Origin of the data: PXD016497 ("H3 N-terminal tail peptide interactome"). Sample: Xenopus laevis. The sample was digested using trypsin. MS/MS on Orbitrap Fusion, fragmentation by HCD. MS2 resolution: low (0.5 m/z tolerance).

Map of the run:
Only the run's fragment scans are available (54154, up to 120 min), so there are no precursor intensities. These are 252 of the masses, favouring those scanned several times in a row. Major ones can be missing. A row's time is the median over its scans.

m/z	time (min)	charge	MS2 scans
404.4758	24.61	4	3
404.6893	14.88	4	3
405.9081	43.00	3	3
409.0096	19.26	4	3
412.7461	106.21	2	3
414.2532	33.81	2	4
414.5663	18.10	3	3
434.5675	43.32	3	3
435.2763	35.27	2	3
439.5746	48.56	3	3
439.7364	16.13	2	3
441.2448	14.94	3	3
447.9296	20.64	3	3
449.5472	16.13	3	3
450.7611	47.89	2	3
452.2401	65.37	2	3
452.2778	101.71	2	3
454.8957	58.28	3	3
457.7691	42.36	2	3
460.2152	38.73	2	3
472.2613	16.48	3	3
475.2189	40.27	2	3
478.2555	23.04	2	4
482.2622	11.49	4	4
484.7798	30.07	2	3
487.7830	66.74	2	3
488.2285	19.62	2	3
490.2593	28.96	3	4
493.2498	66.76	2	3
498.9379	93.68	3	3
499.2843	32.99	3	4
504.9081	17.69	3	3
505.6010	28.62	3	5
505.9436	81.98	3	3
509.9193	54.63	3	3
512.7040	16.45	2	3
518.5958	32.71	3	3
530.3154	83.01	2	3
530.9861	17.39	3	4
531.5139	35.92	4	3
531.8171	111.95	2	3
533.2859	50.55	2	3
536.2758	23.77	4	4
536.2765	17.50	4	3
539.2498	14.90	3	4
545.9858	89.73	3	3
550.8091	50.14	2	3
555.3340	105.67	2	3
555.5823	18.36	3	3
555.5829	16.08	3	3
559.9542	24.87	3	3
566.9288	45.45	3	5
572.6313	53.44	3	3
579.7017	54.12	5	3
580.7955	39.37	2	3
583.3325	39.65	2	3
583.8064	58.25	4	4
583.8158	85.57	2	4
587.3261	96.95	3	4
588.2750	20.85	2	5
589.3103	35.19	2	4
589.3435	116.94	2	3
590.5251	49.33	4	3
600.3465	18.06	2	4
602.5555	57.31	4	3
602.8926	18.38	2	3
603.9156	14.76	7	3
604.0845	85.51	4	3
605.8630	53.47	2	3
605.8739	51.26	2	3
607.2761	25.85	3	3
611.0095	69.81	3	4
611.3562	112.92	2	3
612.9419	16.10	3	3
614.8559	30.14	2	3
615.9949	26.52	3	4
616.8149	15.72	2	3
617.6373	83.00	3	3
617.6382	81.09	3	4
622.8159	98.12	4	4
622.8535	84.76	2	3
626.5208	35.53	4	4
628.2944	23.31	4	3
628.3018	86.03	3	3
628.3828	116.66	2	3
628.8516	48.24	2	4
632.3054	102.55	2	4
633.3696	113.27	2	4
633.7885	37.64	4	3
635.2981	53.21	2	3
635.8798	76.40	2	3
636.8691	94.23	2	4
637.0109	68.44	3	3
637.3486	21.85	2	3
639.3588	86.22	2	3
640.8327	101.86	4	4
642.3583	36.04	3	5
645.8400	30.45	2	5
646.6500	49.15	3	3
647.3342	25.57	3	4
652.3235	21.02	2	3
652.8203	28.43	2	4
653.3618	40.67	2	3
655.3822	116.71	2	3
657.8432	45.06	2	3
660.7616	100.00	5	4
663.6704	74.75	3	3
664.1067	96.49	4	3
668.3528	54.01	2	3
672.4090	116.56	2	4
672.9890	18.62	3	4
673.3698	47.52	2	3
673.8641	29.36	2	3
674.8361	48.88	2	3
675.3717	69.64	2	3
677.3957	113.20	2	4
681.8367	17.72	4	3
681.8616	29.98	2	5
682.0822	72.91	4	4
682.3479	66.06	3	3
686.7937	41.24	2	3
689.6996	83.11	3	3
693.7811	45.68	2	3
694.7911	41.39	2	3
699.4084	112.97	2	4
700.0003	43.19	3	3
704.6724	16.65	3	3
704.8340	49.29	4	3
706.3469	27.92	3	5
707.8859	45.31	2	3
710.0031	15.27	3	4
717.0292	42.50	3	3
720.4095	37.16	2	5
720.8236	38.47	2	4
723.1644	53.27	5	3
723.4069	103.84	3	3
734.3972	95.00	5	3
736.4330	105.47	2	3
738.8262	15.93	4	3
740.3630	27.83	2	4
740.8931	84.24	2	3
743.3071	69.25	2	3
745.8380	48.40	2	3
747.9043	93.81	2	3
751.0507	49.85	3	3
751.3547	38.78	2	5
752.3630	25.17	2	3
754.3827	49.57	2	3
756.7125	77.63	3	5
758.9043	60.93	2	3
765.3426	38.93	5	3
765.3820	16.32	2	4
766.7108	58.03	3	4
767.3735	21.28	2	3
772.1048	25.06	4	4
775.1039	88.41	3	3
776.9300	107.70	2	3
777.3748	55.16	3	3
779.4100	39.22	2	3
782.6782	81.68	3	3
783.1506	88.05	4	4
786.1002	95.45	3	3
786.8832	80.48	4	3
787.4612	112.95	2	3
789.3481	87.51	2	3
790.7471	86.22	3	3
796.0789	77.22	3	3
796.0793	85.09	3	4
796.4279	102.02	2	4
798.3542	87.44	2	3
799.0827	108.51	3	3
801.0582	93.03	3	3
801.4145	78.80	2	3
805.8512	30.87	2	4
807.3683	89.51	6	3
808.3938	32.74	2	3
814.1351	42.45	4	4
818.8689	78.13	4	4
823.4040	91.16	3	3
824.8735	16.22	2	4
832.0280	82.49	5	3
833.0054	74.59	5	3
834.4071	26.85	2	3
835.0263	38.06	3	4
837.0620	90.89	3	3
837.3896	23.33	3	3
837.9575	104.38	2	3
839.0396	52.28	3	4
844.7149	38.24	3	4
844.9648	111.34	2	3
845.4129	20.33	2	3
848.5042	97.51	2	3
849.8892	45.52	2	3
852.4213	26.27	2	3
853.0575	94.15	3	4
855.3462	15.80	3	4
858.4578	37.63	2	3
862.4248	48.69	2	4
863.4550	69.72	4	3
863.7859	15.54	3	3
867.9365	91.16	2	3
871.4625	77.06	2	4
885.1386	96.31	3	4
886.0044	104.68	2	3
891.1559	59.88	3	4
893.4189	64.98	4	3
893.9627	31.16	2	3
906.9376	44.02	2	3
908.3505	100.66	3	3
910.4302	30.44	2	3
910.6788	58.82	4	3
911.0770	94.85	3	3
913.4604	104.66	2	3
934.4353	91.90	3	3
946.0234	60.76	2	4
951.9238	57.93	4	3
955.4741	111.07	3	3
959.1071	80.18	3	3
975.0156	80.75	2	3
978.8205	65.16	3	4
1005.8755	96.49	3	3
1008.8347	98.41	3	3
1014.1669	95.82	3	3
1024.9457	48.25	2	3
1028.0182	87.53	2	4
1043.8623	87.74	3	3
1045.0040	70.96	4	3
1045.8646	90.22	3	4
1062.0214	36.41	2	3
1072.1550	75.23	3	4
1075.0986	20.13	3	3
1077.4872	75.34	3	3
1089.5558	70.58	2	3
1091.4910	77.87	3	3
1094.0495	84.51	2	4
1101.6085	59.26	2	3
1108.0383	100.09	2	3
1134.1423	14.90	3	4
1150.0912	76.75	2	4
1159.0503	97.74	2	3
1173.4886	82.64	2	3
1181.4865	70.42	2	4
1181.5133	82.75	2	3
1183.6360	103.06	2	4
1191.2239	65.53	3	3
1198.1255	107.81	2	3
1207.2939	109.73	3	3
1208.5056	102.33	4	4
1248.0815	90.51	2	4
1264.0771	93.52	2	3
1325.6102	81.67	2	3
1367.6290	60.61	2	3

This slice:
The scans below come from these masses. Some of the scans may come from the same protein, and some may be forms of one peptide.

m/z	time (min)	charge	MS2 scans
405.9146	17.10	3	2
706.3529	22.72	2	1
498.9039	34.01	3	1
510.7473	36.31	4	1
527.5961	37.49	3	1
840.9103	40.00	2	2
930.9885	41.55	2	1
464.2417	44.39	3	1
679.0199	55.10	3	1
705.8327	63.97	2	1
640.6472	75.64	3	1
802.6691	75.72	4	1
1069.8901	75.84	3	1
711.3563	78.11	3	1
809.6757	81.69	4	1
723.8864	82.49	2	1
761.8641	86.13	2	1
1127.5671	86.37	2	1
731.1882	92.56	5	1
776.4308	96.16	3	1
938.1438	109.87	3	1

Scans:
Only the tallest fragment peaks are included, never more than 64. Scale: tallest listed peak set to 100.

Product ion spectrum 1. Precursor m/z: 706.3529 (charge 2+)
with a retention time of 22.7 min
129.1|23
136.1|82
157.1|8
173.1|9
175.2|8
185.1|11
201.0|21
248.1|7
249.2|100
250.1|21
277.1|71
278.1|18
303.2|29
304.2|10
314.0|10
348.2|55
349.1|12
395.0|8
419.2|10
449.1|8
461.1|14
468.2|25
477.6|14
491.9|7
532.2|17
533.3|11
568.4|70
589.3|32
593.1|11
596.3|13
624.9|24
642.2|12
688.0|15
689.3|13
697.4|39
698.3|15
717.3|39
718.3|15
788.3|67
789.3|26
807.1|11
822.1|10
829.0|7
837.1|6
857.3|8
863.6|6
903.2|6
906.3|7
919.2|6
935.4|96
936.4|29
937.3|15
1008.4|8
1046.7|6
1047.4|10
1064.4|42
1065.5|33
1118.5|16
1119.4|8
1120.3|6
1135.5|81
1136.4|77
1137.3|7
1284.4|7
Sequence: YLAEFAQGNDRK, 99%
Source protein: 14-3-3 protein epsilon (ywhae.S, O57468)
Matched peaks: y2 (303.2), y4 (532.2), y5 (589.3), y6 (717.3), y7 (788.3), y7(2+) (395.0), y8 (935.4), y8(2+) (468.2), y9 (1064.4), y10 (1135.5), y10(2+) (568.4), y11(2+) (624.9), b2 (277.1), b3 (348.2), y1-H2O (129.1), y9-NH3 (1047.4), y10-NH3 (1118.5), a2 (249.2), a4 (449.1), a5 (596.3), precursor-H2O(2+) (697.4), y6+i (718.3), y7+i (789.3), y8+i (936.4), y9+i (1065.5), y10-NH3+i (1119.4)

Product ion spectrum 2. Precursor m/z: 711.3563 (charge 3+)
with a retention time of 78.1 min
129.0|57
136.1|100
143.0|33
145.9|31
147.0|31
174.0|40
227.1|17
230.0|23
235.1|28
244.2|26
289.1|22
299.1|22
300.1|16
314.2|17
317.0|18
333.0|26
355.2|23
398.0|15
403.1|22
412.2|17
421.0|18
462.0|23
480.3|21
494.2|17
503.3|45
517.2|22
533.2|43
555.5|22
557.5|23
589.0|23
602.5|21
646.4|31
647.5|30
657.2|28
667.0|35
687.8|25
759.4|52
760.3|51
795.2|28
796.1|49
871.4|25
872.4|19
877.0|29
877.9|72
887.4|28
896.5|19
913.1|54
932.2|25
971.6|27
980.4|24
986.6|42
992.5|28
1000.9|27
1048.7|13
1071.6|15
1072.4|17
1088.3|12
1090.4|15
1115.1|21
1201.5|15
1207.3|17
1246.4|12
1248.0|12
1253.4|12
Sequence: [+42.0106]-MDNSGKEKEALQLLAEADK, 99%
Source protein: NSF attachment protein beta S homeolog isoform X1 (napb.S, A0A8J0TEW1)
Matched peaks: y3 (333.0), y5 (533.2), y6 (646.4), y7 (759.4), y8 (887.4), y10 (1071.6), y18(2+) (980.4), b1 (174.0), b2 (289.1), b3 (403.1), b8 (932.2), b12(2+) (687.8), y1-H2O (129.0), y2-H2O (244.2), a1 (145.9)

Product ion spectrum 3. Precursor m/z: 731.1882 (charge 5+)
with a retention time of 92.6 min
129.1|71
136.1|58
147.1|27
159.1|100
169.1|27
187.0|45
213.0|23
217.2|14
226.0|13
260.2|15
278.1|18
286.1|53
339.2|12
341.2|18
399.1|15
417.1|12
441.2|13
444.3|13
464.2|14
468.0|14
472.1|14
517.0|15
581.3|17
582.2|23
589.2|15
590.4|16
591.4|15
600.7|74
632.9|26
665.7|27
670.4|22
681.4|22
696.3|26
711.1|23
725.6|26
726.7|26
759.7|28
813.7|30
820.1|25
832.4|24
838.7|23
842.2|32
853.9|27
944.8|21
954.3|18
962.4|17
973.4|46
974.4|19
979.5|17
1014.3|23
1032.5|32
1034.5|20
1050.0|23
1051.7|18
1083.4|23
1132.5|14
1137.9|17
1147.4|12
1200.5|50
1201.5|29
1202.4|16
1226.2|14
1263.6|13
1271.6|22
Sequence: SVVLMSHLGRPDGVPMPDKYSLAPAAEELKALMK with an M+1 precursor, 90%
Source protein: Phosphoglycerate kinase (pgk1.L, Q6DD48)
Matched peaks: y1 (147.1), y2 (278.1), y5 (590.4), y7 (832.4), y9 (1032.5), y11 (1200.5), y11(2+) (600.7), y12 (1271.6), b2 (187.0), b3 (286.1), b4 (399.1), b18(2+) (944.8), b23(2+) (1226.2), y1-H2O (129.1), b2-H2O (169.1), a2 (159.1), b11(2+) or a6 (589.2), Y immonium (136.1), y11+i (1201.5)

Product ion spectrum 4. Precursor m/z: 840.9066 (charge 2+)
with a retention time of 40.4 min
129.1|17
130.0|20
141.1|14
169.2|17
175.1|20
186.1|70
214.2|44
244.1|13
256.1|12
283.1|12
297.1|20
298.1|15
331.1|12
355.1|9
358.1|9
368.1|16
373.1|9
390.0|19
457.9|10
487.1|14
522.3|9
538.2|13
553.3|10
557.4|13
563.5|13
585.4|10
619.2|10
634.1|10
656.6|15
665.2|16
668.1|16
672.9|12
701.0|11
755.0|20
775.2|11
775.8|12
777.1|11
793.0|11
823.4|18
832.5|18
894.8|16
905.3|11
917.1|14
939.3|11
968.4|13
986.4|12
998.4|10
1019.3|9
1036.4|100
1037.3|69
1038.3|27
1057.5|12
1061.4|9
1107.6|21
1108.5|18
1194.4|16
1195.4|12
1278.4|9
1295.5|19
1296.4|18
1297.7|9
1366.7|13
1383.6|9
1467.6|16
Sequence: NVTATSAPALSDYNEK, 99%
Source protein: Occludin (ocln.L, A0A1L8I1V7)
Matched peaks: y3 (390.0), y4 (553.3), y5 (668.1), y6 (755.0), y8 (939.3), y9 (1036.4), y10 (1107.6), y11 (1194.4), y12 (1295.5), y13 (1366.7), y14 (1467.6), b2 (214.2), b5 (487.1), y1-H2O (129.1), y1-NH3 (130.0), y3-NH3 (373.1), y9-NH3 (1019.3), y12-NH3 (1278.4), b3-H2O (297.1), b4-H2O (368.1), a2 (186.1), a4 (358.1), y9+i (1037.3), y10+i (1108.5), y11+i (1195.4), y12+i (1296.4)

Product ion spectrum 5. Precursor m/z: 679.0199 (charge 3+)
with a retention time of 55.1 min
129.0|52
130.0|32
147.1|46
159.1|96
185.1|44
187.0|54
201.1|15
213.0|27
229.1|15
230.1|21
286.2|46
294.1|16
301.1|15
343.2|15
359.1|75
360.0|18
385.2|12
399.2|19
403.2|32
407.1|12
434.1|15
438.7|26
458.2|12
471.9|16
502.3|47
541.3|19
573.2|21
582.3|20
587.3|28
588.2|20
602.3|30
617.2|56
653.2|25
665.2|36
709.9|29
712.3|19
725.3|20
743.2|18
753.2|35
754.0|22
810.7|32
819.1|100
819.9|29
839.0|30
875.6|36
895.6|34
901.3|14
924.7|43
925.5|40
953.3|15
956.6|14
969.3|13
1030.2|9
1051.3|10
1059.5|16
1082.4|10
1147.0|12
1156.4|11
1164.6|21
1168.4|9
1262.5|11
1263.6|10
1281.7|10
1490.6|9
Sequence: SVVLMSHLGRPDGVPMPDK, 99%
Source protein: Phosphoglycerate kinase (pgk1.L, Q6DD48)
Matched peaks: y1 (147.1), y3 (359.1), y5 (587.3), y5(2+) (294.1), y7 (743.2), y11 (1168.4), y12 (1281.7), y13(2+) (709.9), y14(2+) (753.2), y15(2+) (819.1), y16(2+) (875.6), b2 (187.0), b3 (286.2), b4 (399.2), b8(2+) (434.1), b10(2+) (541.3), b16(2+) (839.0), y1-H2O (129.0), a2 (159.1), b6 or y17(3+) (617.2), y7-H2O or b14(2+) (725.3), y17(2+) or b9 (924.7), y3+i (360.0)

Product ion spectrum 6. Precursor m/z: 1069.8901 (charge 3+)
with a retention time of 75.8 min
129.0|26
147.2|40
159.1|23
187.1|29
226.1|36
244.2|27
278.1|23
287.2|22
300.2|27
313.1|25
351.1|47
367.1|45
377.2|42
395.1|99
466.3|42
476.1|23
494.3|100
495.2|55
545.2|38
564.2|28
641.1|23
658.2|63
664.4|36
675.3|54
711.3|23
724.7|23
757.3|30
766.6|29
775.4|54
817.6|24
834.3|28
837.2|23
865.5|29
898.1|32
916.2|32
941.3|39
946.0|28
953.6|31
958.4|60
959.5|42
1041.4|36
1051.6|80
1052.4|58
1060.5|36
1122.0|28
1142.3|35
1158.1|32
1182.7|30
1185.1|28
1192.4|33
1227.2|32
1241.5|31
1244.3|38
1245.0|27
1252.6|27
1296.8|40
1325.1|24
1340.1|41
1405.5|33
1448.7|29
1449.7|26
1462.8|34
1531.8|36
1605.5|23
Relative to scan 5, the neutral mass is about 1172.61 Da heavier. Shared peaks include scan 5's b2 and y1. Shifted by that mass, divided by the ion's charge: scan 5's y3 to 1531.8 (y14 here), y15(2+) to 1405.5 (y26(2+) here).
Sequence: SVVLMSHLGRPDGVPMPDKYSLAPAAEELK, 90%
Source protein: Phosphoglycerate kinase (pgk1.L, Q6DD48)
Matched peaks: y1 (147.2), y7 (757.3), y9 (941.3), y14 (1531.8), y14(2+) (766.6), y18(2+) (958.4), y25(2+) (1340.1), y26(2+) (1405.5), b2 (187.1), b13(2+) (675.3), b14 (1448.7), b14(2+) (724.7), y1-H2O (129.0), a2 (159.1), b14+i (1449.7)

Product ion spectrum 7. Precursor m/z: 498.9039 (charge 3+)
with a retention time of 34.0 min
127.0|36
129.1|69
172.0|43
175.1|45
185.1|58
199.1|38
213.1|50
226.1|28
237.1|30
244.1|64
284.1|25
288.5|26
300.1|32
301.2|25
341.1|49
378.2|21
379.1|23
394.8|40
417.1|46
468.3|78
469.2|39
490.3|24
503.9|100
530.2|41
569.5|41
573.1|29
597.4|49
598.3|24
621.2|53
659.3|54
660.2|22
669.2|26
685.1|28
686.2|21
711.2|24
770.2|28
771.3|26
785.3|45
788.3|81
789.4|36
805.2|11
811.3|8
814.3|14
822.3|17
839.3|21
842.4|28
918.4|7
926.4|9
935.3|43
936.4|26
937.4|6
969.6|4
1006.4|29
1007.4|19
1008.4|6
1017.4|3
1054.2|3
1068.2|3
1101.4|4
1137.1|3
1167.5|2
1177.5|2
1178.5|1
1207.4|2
Sequence: GNEGMAFEELKNR, 99%
Source protein: Replication protein A 32 kDa subunit-A (rpa2-a, Q6IP18) (or a close relative)
Matched peaks: y1 (175.1), y3 (417.1), y4 (530.2), y5 (659.3), y6 (788.3), y6(2+) (394.8), y7 (935.3), y7(2+) (468.3), y8 (1006.4), y8(2+) (503.9), y9(2+) (569.5), b2 (172.0), y7-NH3 (918.4), b3-NH3 (284.1), y5+i (660.2), y6+i (789.4), y7+i (936.4), y8+i (1007.4)

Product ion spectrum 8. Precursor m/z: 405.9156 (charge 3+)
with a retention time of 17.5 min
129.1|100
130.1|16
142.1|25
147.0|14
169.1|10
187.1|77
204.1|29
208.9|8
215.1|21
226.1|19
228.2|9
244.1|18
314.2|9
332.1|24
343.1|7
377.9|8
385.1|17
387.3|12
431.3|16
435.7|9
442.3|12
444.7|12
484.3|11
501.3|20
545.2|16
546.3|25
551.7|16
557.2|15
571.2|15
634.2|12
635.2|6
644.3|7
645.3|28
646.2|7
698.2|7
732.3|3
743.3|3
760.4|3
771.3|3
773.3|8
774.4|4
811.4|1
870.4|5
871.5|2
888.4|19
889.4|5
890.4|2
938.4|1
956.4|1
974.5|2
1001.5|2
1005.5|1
Sequence: LTLDKVDVKGK, 99%
Source protein: Phosphoglycerate kinase (pgk1.L, Q6DD48)
Matched peaks: y1 (147.0), y2 (204.1), y3 (332.1), y4 (431.3), y5 (546.3), y6 (645.3), y7 (773.3), y7(2+) (387.3), y8 (888.4), y8(2+) (444.7), y9 (1001.5), y9(2+) (501.3), y10(2+) (551.7), b2 (215.1), b5 (571.2), y1-H2O (129.1), y8-H2O (870.4), y8-H2O(2+) (435.7), a2 (187.1), y6-H2O(2+) or y3-H2O (314.2), y6+i (646.2), y7+i (774.4), y8-H2O+i (871.5), y8+i (889.4)

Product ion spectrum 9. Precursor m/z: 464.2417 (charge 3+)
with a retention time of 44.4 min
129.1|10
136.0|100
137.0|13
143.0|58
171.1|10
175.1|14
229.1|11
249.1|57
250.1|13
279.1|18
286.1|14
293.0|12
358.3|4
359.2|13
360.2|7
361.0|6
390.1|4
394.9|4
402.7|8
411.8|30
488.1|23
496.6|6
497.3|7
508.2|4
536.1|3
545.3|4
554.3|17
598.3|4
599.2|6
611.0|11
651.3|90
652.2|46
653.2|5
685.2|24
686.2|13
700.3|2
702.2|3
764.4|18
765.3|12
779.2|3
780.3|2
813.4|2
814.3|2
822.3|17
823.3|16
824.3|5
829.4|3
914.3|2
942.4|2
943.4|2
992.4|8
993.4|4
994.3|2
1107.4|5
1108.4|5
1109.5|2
Sequence: AVIDGLHSRYPY, 85%
Source protein: Isocitrate dehydrogenase [NAD] subunit, mitochondrial (XELAEV_18008676mg, A0A974HZV4)
Matched peaks: y2 (279.1), y4 (598.3), y5 (685.2), y6 (822.3), y6(2+) (411.8), y8 (992.4), y8(2+) (496.6), y9 (1107.4), y9(2+) (554.3), y10(2+) (611.0), b2 (171.1), y6-H2O(2+) (402.7), y9-H2O(2+) (545.3), y11-H2O(2+) (651.3), a2 (143.0), Y immonium (136.0), y5+i (686.2), y8+i (993.4)

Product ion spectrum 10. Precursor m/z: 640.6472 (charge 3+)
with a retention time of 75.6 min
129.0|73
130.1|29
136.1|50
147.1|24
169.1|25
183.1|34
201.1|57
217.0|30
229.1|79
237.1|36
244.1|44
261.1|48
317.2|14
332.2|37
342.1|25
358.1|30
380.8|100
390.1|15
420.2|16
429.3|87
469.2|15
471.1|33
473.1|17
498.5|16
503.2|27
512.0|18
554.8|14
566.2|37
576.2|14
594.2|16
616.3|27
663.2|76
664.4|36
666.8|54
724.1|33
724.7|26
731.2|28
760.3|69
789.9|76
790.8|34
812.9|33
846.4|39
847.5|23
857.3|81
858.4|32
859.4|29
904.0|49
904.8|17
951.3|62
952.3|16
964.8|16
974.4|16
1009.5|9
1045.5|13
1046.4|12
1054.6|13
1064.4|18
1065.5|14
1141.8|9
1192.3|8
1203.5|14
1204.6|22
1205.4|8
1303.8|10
Sequence: LDLMDEGTDAKDILENK, 99%
Source protein: Dynamin-2 (dnm2.L, A0A8J1MG81)
Matched peaks: y1 (147.1), y2 (261.1), y3 (390.1), y4 (503.2), y5 (616.3), y6 (731.2), y9 (1045.5), y11 (1203.5), y12(2+) (666.8), y13(2+) (724.1), y14(2+) (789.9), y15(2+) (846.4), y16(2+) (904.0), b2 (229.1), b3 (342.1), b4 (473.1), y1-H2O (129.0), b8-H2O(2+) (429.3), a2 (201.1)

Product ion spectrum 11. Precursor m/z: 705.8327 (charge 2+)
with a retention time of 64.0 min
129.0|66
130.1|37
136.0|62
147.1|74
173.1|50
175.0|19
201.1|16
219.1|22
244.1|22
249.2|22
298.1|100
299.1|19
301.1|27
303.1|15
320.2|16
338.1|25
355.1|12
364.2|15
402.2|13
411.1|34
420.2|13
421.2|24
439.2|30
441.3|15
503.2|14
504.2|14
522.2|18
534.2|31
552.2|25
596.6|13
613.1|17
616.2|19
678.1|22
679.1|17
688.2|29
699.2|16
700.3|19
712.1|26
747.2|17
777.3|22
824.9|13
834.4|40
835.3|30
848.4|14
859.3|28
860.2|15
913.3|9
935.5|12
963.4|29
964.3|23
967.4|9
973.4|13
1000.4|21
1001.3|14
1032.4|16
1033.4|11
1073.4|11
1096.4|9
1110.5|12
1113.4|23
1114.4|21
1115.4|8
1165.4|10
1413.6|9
Sequence: unknown

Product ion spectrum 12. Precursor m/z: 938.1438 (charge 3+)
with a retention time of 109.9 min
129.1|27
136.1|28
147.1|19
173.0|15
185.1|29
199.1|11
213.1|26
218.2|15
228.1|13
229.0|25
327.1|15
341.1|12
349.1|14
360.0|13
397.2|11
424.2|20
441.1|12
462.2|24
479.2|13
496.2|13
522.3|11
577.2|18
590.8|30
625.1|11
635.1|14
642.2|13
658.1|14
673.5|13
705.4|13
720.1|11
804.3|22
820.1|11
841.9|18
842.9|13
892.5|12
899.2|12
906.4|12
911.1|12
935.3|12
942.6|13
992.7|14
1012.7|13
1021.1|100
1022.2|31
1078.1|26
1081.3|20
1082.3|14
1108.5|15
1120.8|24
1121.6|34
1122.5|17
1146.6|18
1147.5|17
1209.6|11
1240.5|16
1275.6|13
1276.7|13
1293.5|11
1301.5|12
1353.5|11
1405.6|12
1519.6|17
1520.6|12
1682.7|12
Sequence: VLNNMSIGTSLYDEEGATIVKDLMAK, 99%
Source protein: Phosphoglycerate kinase (pgk1.L, Q6DD48)
Matched peaks: y1 (147.1), y2 (218.2), y3 (349.1), y4 (462.2), y5 (577.2), y6 (705.4), y7 (804.3), y11 (1146.6), y12 (1275.6), y15 (1682.7), y15(2+) (841.9), y18(2+) (992.7), y19(2+) (1021.1), b2 (213.1), b3 (327.1), b4 (441.1), b12 (1293.5), y1-H2O (129.1), b4-NH3 (424.2), b6-NH3 (642.2), a2 (185.1), b14-H2O or y14 (1519.6), Y immonium (136.1)

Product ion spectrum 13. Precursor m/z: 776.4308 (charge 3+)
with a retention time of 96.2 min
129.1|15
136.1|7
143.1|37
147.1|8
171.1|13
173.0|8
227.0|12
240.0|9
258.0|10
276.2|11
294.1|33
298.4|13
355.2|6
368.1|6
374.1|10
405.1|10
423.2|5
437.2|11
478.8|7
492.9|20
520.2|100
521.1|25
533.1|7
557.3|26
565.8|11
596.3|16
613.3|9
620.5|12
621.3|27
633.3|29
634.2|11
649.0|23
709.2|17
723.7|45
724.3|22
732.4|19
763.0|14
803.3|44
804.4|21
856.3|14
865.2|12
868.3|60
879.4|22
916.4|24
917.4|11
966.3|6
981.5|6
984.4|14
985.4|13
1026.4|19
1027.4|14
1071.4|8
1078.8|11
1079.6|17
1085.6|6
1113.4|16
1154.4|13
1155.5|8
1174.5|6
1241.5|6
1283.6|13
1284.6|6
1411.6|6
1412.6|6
Sequence: AVPVRQDIFQEQLAVIPEFK, 99%
Source protein: Coatomer subunit gamma-2 (copg2, Q6DKD7)
Matched peaks: y1 (147.1), y2 (294.1), y3 (423.2), y4 (520.2), y6 (732.4), y7 (803.3), y8 (916.4), y16(2+) (981.5), y18(2+) (1078.8), b2 (171.1), b8 (879.4), b9 (1026.4), b10 (1154.4), b11 (1283.6), b12 (1411.6), b13(2+) (763.0), y1-H2O (129.1), y2-H2O (276.2), y3-H2O (405.1), a2 (143.1), a3 (240.0), y5 or b6-H2O (633.3), y4+i (521.1), y7+i (804.4), y8+i (917.4), b9+i (1027.4), b10+i (1155.5), b12+i (1412.6)

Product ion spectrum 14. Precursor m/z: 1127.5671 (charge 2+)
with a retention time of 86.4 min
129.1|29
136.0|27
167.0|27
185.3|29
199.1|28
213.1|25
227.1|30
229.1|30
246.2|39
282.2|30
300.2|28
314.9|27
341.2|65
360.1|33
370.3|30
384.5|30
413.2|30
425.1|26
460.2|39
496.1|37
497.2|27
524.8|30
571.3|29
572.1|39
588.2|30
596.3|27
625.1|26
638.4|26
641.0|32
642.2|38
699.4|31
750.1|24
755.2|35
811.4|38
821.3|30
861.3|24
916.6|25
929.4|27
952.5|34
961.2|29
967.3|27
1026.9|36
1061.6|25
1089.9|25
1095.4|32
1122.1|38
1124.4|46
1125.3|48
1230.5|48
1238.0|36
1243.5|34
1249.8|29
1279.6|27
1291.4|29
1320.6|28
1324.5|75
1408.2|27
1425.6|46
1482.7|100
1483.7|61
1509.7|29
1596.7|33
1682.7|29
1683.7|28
Against scan 12, the neutral mass is about 558.29 Da lighter. Recurring here: scan 12's b2. Shifted by that mass: that scan's y7 to 246.2 (y2 here), y11 to 588.2 (y6 here), y15 to 1124.4 (y10 here).
Sequence: VLNNMSIGTSLYDEEGATIVK, 99%
Source protein: Phosphoglycerate kinase (pgk1.L, Q6DD48)
Matched peaks: y2 (246.2), y4 (460.2), y6 (588.2), y9 (961.2), y10 (1124.4), y12 (1324.5), y13 (1425.6), y14 (1482.7), y16 (1682.7), b2 (213.1), b5 (572.1), y1-H2O (129.1), y3-H2O (341.2), y6-NH3 (571.3), b6-NH3 (642.2), b7-NH3 (755.2), b8-H2O (811.4), a4 (413.2), a14 (1509.7), Y immonium (136.0), y14+i (1483.7), y16+i (1683.7)

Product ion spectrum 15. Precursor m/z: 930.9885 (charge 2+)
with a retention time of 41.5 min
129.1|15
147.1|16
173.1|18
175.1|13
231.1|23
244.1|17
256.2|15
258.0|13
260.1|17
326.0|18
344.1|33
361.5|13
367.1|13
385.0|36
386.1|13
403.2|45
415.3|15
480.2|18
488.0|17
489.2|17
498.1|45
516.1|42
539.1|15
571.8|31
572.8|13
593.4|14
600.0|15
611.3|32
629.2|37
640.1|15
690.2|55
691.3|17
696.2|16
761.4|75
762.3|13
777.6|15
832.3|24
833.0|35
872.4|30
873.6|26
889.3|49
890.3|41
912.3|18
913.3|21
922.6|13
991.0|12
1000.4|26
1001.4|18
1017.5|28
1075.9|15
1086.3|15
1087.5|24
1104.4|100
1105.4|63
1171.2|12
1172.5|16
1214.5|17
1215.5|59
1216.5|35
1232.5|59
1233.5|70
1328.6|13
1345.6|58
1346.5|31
Sequence: TATELLQSQQAGGSQTLK, 99%
Source protein: Septin (septin6.S, A0A8J0TPF8)
Matched peaks: y2 (260.1), y4 (489.2), y7 (690.2), y8 (761.4), y9 (889.3), y10 (1017.5), y11 (1104.4), y12 (1232.5), y13 (1345.6), b2 (173.1), b4 (403.2), b5 (516.1), b6 (629.2), y3-NH3 (344.1), y9-NH3 (872.4), y10-NH3 (1000.4), y11-NH3 (1087.5), y12-H2O (1214.5), y13-NH3 (1328.6), b4-H2O (385.0), b5-H2O (498.1), b6-H2O (611.3), b4-H2O+i (386.1), y7+i (691.3), y8+i (762.3), y10-NH3+i (1001.4), y11+i (1105.4), y13+i (1346.5)

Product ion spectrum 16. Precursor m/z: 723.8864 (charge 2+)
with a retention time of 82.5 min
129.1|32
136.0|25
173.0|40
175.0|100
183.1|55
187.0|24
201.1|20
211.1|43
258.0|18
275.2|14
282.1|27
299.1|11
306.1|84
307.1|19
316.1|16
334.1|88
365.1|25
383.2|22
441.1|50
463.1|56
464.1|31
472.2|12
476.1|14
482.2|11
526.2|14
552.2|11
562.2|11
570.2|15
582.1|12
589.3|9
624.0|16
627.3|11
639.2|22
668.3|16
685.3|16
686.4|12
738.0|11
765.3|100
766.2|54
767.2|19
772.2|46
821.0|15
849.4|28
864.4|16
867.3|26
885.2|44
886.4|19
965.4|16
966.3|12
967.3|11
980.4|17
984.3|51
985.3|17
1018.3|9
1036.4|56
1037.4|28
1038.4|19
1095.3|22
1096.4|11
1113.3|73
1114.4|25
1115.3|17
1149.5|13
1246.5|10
Sequence: TVPLATVPFMDQK, 99%
Source protein: Coatomer subunit gamma-2 (copg2, Q6DKD7)
Matched peaks: y2 (275.2), y5 (668.3), y6 (765.3), y7 (864.4), y8 (965.4), y9 (1036.4), y10 (1149.5), y11 (1246.5), y11(2+) (624.0), b2 (201.1), b5 (482.2), y1-H2O (129.1), y2-NH3 (258.0), b2-H2O (183.1), a2 (173.0), a4 or y6(2+) (383.2), y6+i (766.2), y8+i (966.3), y9+i (1037.4)

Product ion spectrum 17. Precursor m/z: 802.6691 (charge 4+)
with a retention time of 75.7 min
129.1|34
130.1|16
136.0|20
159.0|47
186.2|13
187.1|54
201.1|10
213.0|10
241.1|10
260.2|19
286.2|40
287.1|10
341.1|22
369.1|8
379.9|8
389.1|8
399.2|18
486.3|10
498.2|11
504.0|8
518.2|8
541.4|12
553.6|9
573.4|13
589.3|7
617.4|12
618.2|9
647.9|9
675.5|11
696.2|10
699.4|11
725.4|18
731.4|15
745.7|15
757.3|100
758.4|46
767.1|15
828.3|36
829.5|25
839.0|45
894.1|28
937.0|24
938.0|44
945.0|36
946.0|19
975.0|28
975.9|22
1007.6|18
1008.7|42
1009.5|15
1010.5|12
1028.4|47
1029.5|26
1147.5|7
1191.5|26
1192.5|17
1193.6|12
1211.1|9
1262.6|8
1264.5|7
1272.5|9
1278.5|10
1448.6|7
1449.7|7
The same neutral mass as scan 6, at another charge and at about the same time. The peaks in common include that scan's b2, b13(2+), b14 and y7.
Sequence: SVVLMSHLGRPDGVPMPDKYSLAPAAEELK, 99%
Source protein: Phosphoglycerate kinase (pgk1.L, Q6DD48)
Matched peaks: y2 (260.2), y3 (389.1), y4 (518.2), y7 (757.3), y8 (828.3), y10 (1028.4), y11 (1191.5), y27(3+) (975.0), b2 (187.1), b3 (286.2), b4 (399.2), b6 (617.4), b13(2+) (675.5), b14 (1448.6), b16(2+) (839.0), b18(2+) (945.0), b19(2+) (1008.7), y1-H2O (129.1), a2 (159.0), a12 (1264.5), Y immonium (136.0), y7+i (758.4), y8+i (829.5), y10+i (1029.5), y11+i (1192.5), b14+i (1449.7)

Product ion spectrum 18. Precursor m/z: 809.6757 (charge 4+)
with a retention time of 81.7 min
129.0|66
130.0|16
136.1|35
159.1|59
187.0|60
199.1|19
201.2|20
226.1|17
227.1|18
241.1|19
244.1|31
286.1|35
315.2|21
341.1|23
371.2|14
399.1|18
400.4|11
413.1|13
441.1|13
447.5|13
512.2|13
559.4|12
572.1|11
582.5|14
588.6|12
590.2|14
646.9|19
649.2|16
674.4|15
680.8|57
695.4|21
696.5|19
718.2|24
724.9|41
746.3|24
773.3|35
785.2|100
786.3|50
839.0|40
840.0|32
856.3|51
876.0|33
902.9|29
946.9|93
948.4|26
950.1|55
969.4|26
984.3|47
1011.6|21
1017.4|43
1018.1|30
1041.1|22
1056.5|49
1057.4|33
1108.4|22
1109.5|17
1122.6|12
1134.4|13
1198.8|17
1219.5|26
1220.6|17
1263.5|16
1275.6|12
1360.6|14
Relative to scan 5, the neutral mass is about 1200.64 Da heavier. Shared peaks include scan 5's b2, b3, b4 and b16(2+).
Sequence: SVVLMSHLGRPDGVPMPDKYSLAPVAEELK, 99%
Source protein: a variant or close relative of Phosphoglycerate kinase (pgk1.L, Q6DD48)
Matched peaks: y7 (785.2), y8 (856.3), y9 (969.4), y10 (1056.5), y11 (1219.5), y12(2+) (674.4), y25(3+) (902.9), y27(3+) (984.3), y28(3+) (1017.4), b2 (187.0), b3 (286.1), b4 (399.1), b12(2+) (646.9), b14(2+) (724.9), b15(2+) (773.3), b16(2+) (839.0), b21(2+) (1134.4), y1-H2O (129.0), y5-NH3 (572.1), b5-H2O (512.2), a2 (159.1), a4 or y3-H2O (371.2), Y immonium (136.1), y7+i (786.3), y10+i (1057.4), y11+i (1220.6)

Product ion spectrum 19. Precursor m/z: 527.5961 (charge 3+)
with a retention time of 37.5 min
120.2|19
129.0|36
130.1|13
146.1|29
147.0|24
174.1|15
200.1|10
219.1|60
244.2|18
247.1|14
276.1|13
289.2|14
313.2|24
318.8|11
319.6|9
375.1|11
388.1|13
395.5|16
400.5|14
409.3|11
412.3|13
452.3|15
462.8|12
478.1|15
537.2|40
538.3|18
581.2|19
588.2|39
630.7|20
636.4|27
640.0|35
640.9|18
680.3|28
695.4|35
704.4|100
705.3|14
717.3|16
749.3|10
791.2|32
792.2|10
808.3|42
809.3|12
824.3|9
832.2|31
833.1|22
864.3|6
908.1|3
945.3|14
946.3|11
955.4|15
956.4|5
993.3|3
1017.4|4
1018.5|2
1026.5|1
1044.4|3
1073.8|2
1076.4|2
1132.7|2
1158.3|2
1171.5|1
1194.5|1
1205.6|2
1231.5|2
Sequence: [+42.0106]-MEEREDLVYRAK, 99%
Source protein: 14-3-3 protein epsilon (ywhae.S, O57468)
Matched peaks: y4 (537.2), y5 (636.4), y5(2+) (318.8), y6 (749.3), y6(2+) (375.1), y7 (864.3), y7(3+) (289.2), y8 (993.3), y10(2+) (640.0), y11(2+) (704.4), b1 (174.1), b4 (588.2), b5 (717.3), b6 (832.2), b7 (945.3), b8 (1044.4), y1-H2O (129.0), y2-H2O (200.1), y11-H2O(2+) (695.4), a1 (146.1), y4+i (538.3), b7+i (946.3)

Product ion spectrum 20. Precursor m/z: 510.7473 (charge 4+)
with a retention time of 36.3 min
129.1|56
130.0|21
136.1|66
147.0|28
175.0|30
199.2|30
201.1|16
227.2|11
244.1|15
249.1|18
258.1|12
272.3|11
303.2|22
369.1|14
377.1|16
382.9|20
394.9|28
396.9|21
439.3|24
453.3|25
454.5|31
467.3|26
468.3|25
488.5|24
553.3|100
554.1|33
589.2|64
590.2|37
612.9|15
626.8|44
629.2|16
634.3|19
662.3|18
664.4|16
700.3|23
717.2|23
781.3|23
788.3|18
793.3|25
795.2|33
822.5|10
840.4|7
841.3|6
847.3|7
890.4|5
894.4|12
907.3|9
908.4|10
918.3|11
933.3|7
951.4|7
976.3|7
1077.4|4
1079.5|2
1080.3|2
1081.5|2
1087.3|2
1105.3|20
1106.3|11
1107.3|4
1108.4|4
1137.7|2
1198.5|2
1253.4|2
Relative to scan 1, the neutral mass is about 628.27 Da heavier. Recurring here: that scan's y2, y5, y6, y7 and y7(2+). Moved by the same mass: that scan's b3 to 976.3 (b8 here).
Sequence: GDYHRYLAEFAQGNDRK, 99%
Source protein: 14-3-3 protein epsilon (ywhae.S, O57468)
Matched peaks: y1 (147.0), y2 (303.2), y5 (589.2), y6 (717.2), y7 (788.3), y7(2+) (394.9), b5 (629.2), b6(2+) (396.9), b7(2+) (453.3), b8 (976.3), b8(2+) (488.5), b9 (1105.3), b9(2+) (553.3), b9(3+) (369.1), b10(2+) (626.8), b11(2+) (662.3), y1-H2O (129.1), y6-NH3 (700.3), y8-NH3 (918.3), b9-H2O (1087.3), Y immonium (136.1), b9+i (1106.3)

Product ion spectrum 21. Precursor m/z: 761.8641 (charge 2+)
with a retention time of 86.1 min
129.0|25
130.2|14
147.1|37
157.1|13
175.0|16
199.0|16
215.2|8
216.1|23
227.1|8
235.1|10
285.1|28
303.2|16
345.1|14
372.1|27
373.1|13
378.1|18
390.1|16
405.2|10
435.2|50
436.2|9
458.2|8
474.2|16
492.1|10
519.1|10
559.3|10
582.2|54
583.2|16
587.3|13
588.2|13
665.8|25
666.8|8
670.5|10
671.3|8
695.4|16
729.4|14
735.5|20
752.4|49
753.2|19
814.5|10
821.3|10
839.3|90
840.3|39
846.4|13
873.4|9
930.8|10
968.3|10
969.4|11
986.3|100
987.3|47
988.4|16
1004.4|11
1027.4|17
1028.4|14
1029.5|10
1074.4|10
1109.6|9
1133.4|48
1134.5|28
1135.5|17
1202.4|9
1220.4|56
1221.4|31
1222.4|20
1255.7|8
Sequence: SSQSFFSGLFGGSSK, 99%
Source protein: NSF attachment protein beta S homeolog isoform X1 (napb.S, A0A8J0TEW1)
Matched peaks: y4 (378.1), y5 (435.2), y6 (582.2), y7 (695.4), y8 (752.4), y9 (839.3), y10 (986.3), y11 (1133.4), y12 (1220.4), b2 (175.0), b4 (390.1), b12 (1202.4), y1-H2O (129.0), y2-H2O (216.1), y9-H2O (821.3), y10-NH3 (969.4), b2-H2O (157.1), b3-H2O (285.1), b4-H2O (372.1), b5-H2O (519.1), y1 or a2 (147.1), b3 or y3-H2O (303.2), y5+i (436.2), y6+i (583.2), y9+i (840.3), y10+i (987.3), y11+i (1134.5), y12+i (1221.4)

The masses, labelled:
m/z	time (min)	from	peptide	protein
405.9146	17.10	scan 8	LTLDKVDVKGK	pgk1.L
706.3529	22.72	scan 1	YLAEFAQGNDRK	ywhae.S
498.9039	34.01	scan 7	GNEGMAFEELKNR	rpa2-a (or a close relative)
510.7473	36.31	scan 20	GDYHRYLAEFAQGNDRK	ywhae.S
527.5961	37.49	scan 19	[+42.0106]-MEEREDLVYRAK	ywhae.S
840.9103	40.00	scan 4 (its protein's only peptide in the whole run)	NVTATSAPALSDYNEK	ocln.L (rests on one peptide)
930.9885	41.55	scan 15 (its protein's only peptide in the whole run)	TATELLQSQQAGGSQTLK	septin6.S (rests on one peptide)
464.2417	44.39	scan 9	AVIDGLHSRYPY	Isocitrate dehydrogenase [NAD] subunit, mitochondrial (A0A974HZV4)
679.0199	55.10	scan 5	SVVLMSHLGRPDGVPMPDK	pgk1.L
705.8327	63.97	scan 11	not assigned	-
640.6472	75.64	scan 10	LDLMDEGTDAKDILENK	dnm2.L
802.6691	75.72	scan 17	SVVLMSHLGRPDGVPMPDKYSLAPAAEELK	pgk1.L
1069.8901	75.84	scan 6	SVVLMSHLGRPDGVPMPDKYSLAPAAEELK	pgk1.L
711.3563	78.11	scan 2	[+42.0106]-MDNSGKEKEALQLLAEADK	napb.S
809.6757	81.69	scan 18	SVVLMSHLGRPDGVPMPDKYSLAPVAEELK	a variant or close relative of pgk1.L
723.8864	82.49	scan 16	TVPLATVPFMDQK	copg2
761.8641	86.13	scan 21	SSQSFFSGLFGGSSK	napb.S
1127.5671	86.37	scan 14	VLNNMSIGTSLYDEEGATIVK	pgk1.L
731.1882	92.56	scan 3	SVVLMSHLGRPDGVPMPDKYSLAPAAEELKALMK with an M+1 precursor	pgk1.L
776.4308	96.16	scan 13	AVPVRQDIFQEQLAVIPEFK	copg2
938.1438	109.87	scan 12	VLNNMSIGTSLYDEEGATIVKDLMAK	pgk1.L

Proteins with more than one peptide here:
- Scans 1, 19 and 20: 3 peptides of 14-3-3 protein epsilon (ywhae.S, O57468). These scans cover residues 1-12 and 126-142 of its 255 residues.
- Scans 2 and 21: 2 peptides of NSF attachment protein beta S homeolog isoform X1 (napb.S, A0A8J0TEW1). These scans cover residues 59-77 and 81-95 of its 353 residues.
- Scans 3, 5, 6, 8, 12, 14, 17 and 18: 7 peptides of Phosphoglycerate kinase (pgk1.L, Q6DD48) or of its close relatives.
- Scans 13 and 16: 2 peptides of Coatomer subunit gamma-2 (copg2, Q6DKD7). These scans cover residues 578-590 and 604-623 of its 872 residues.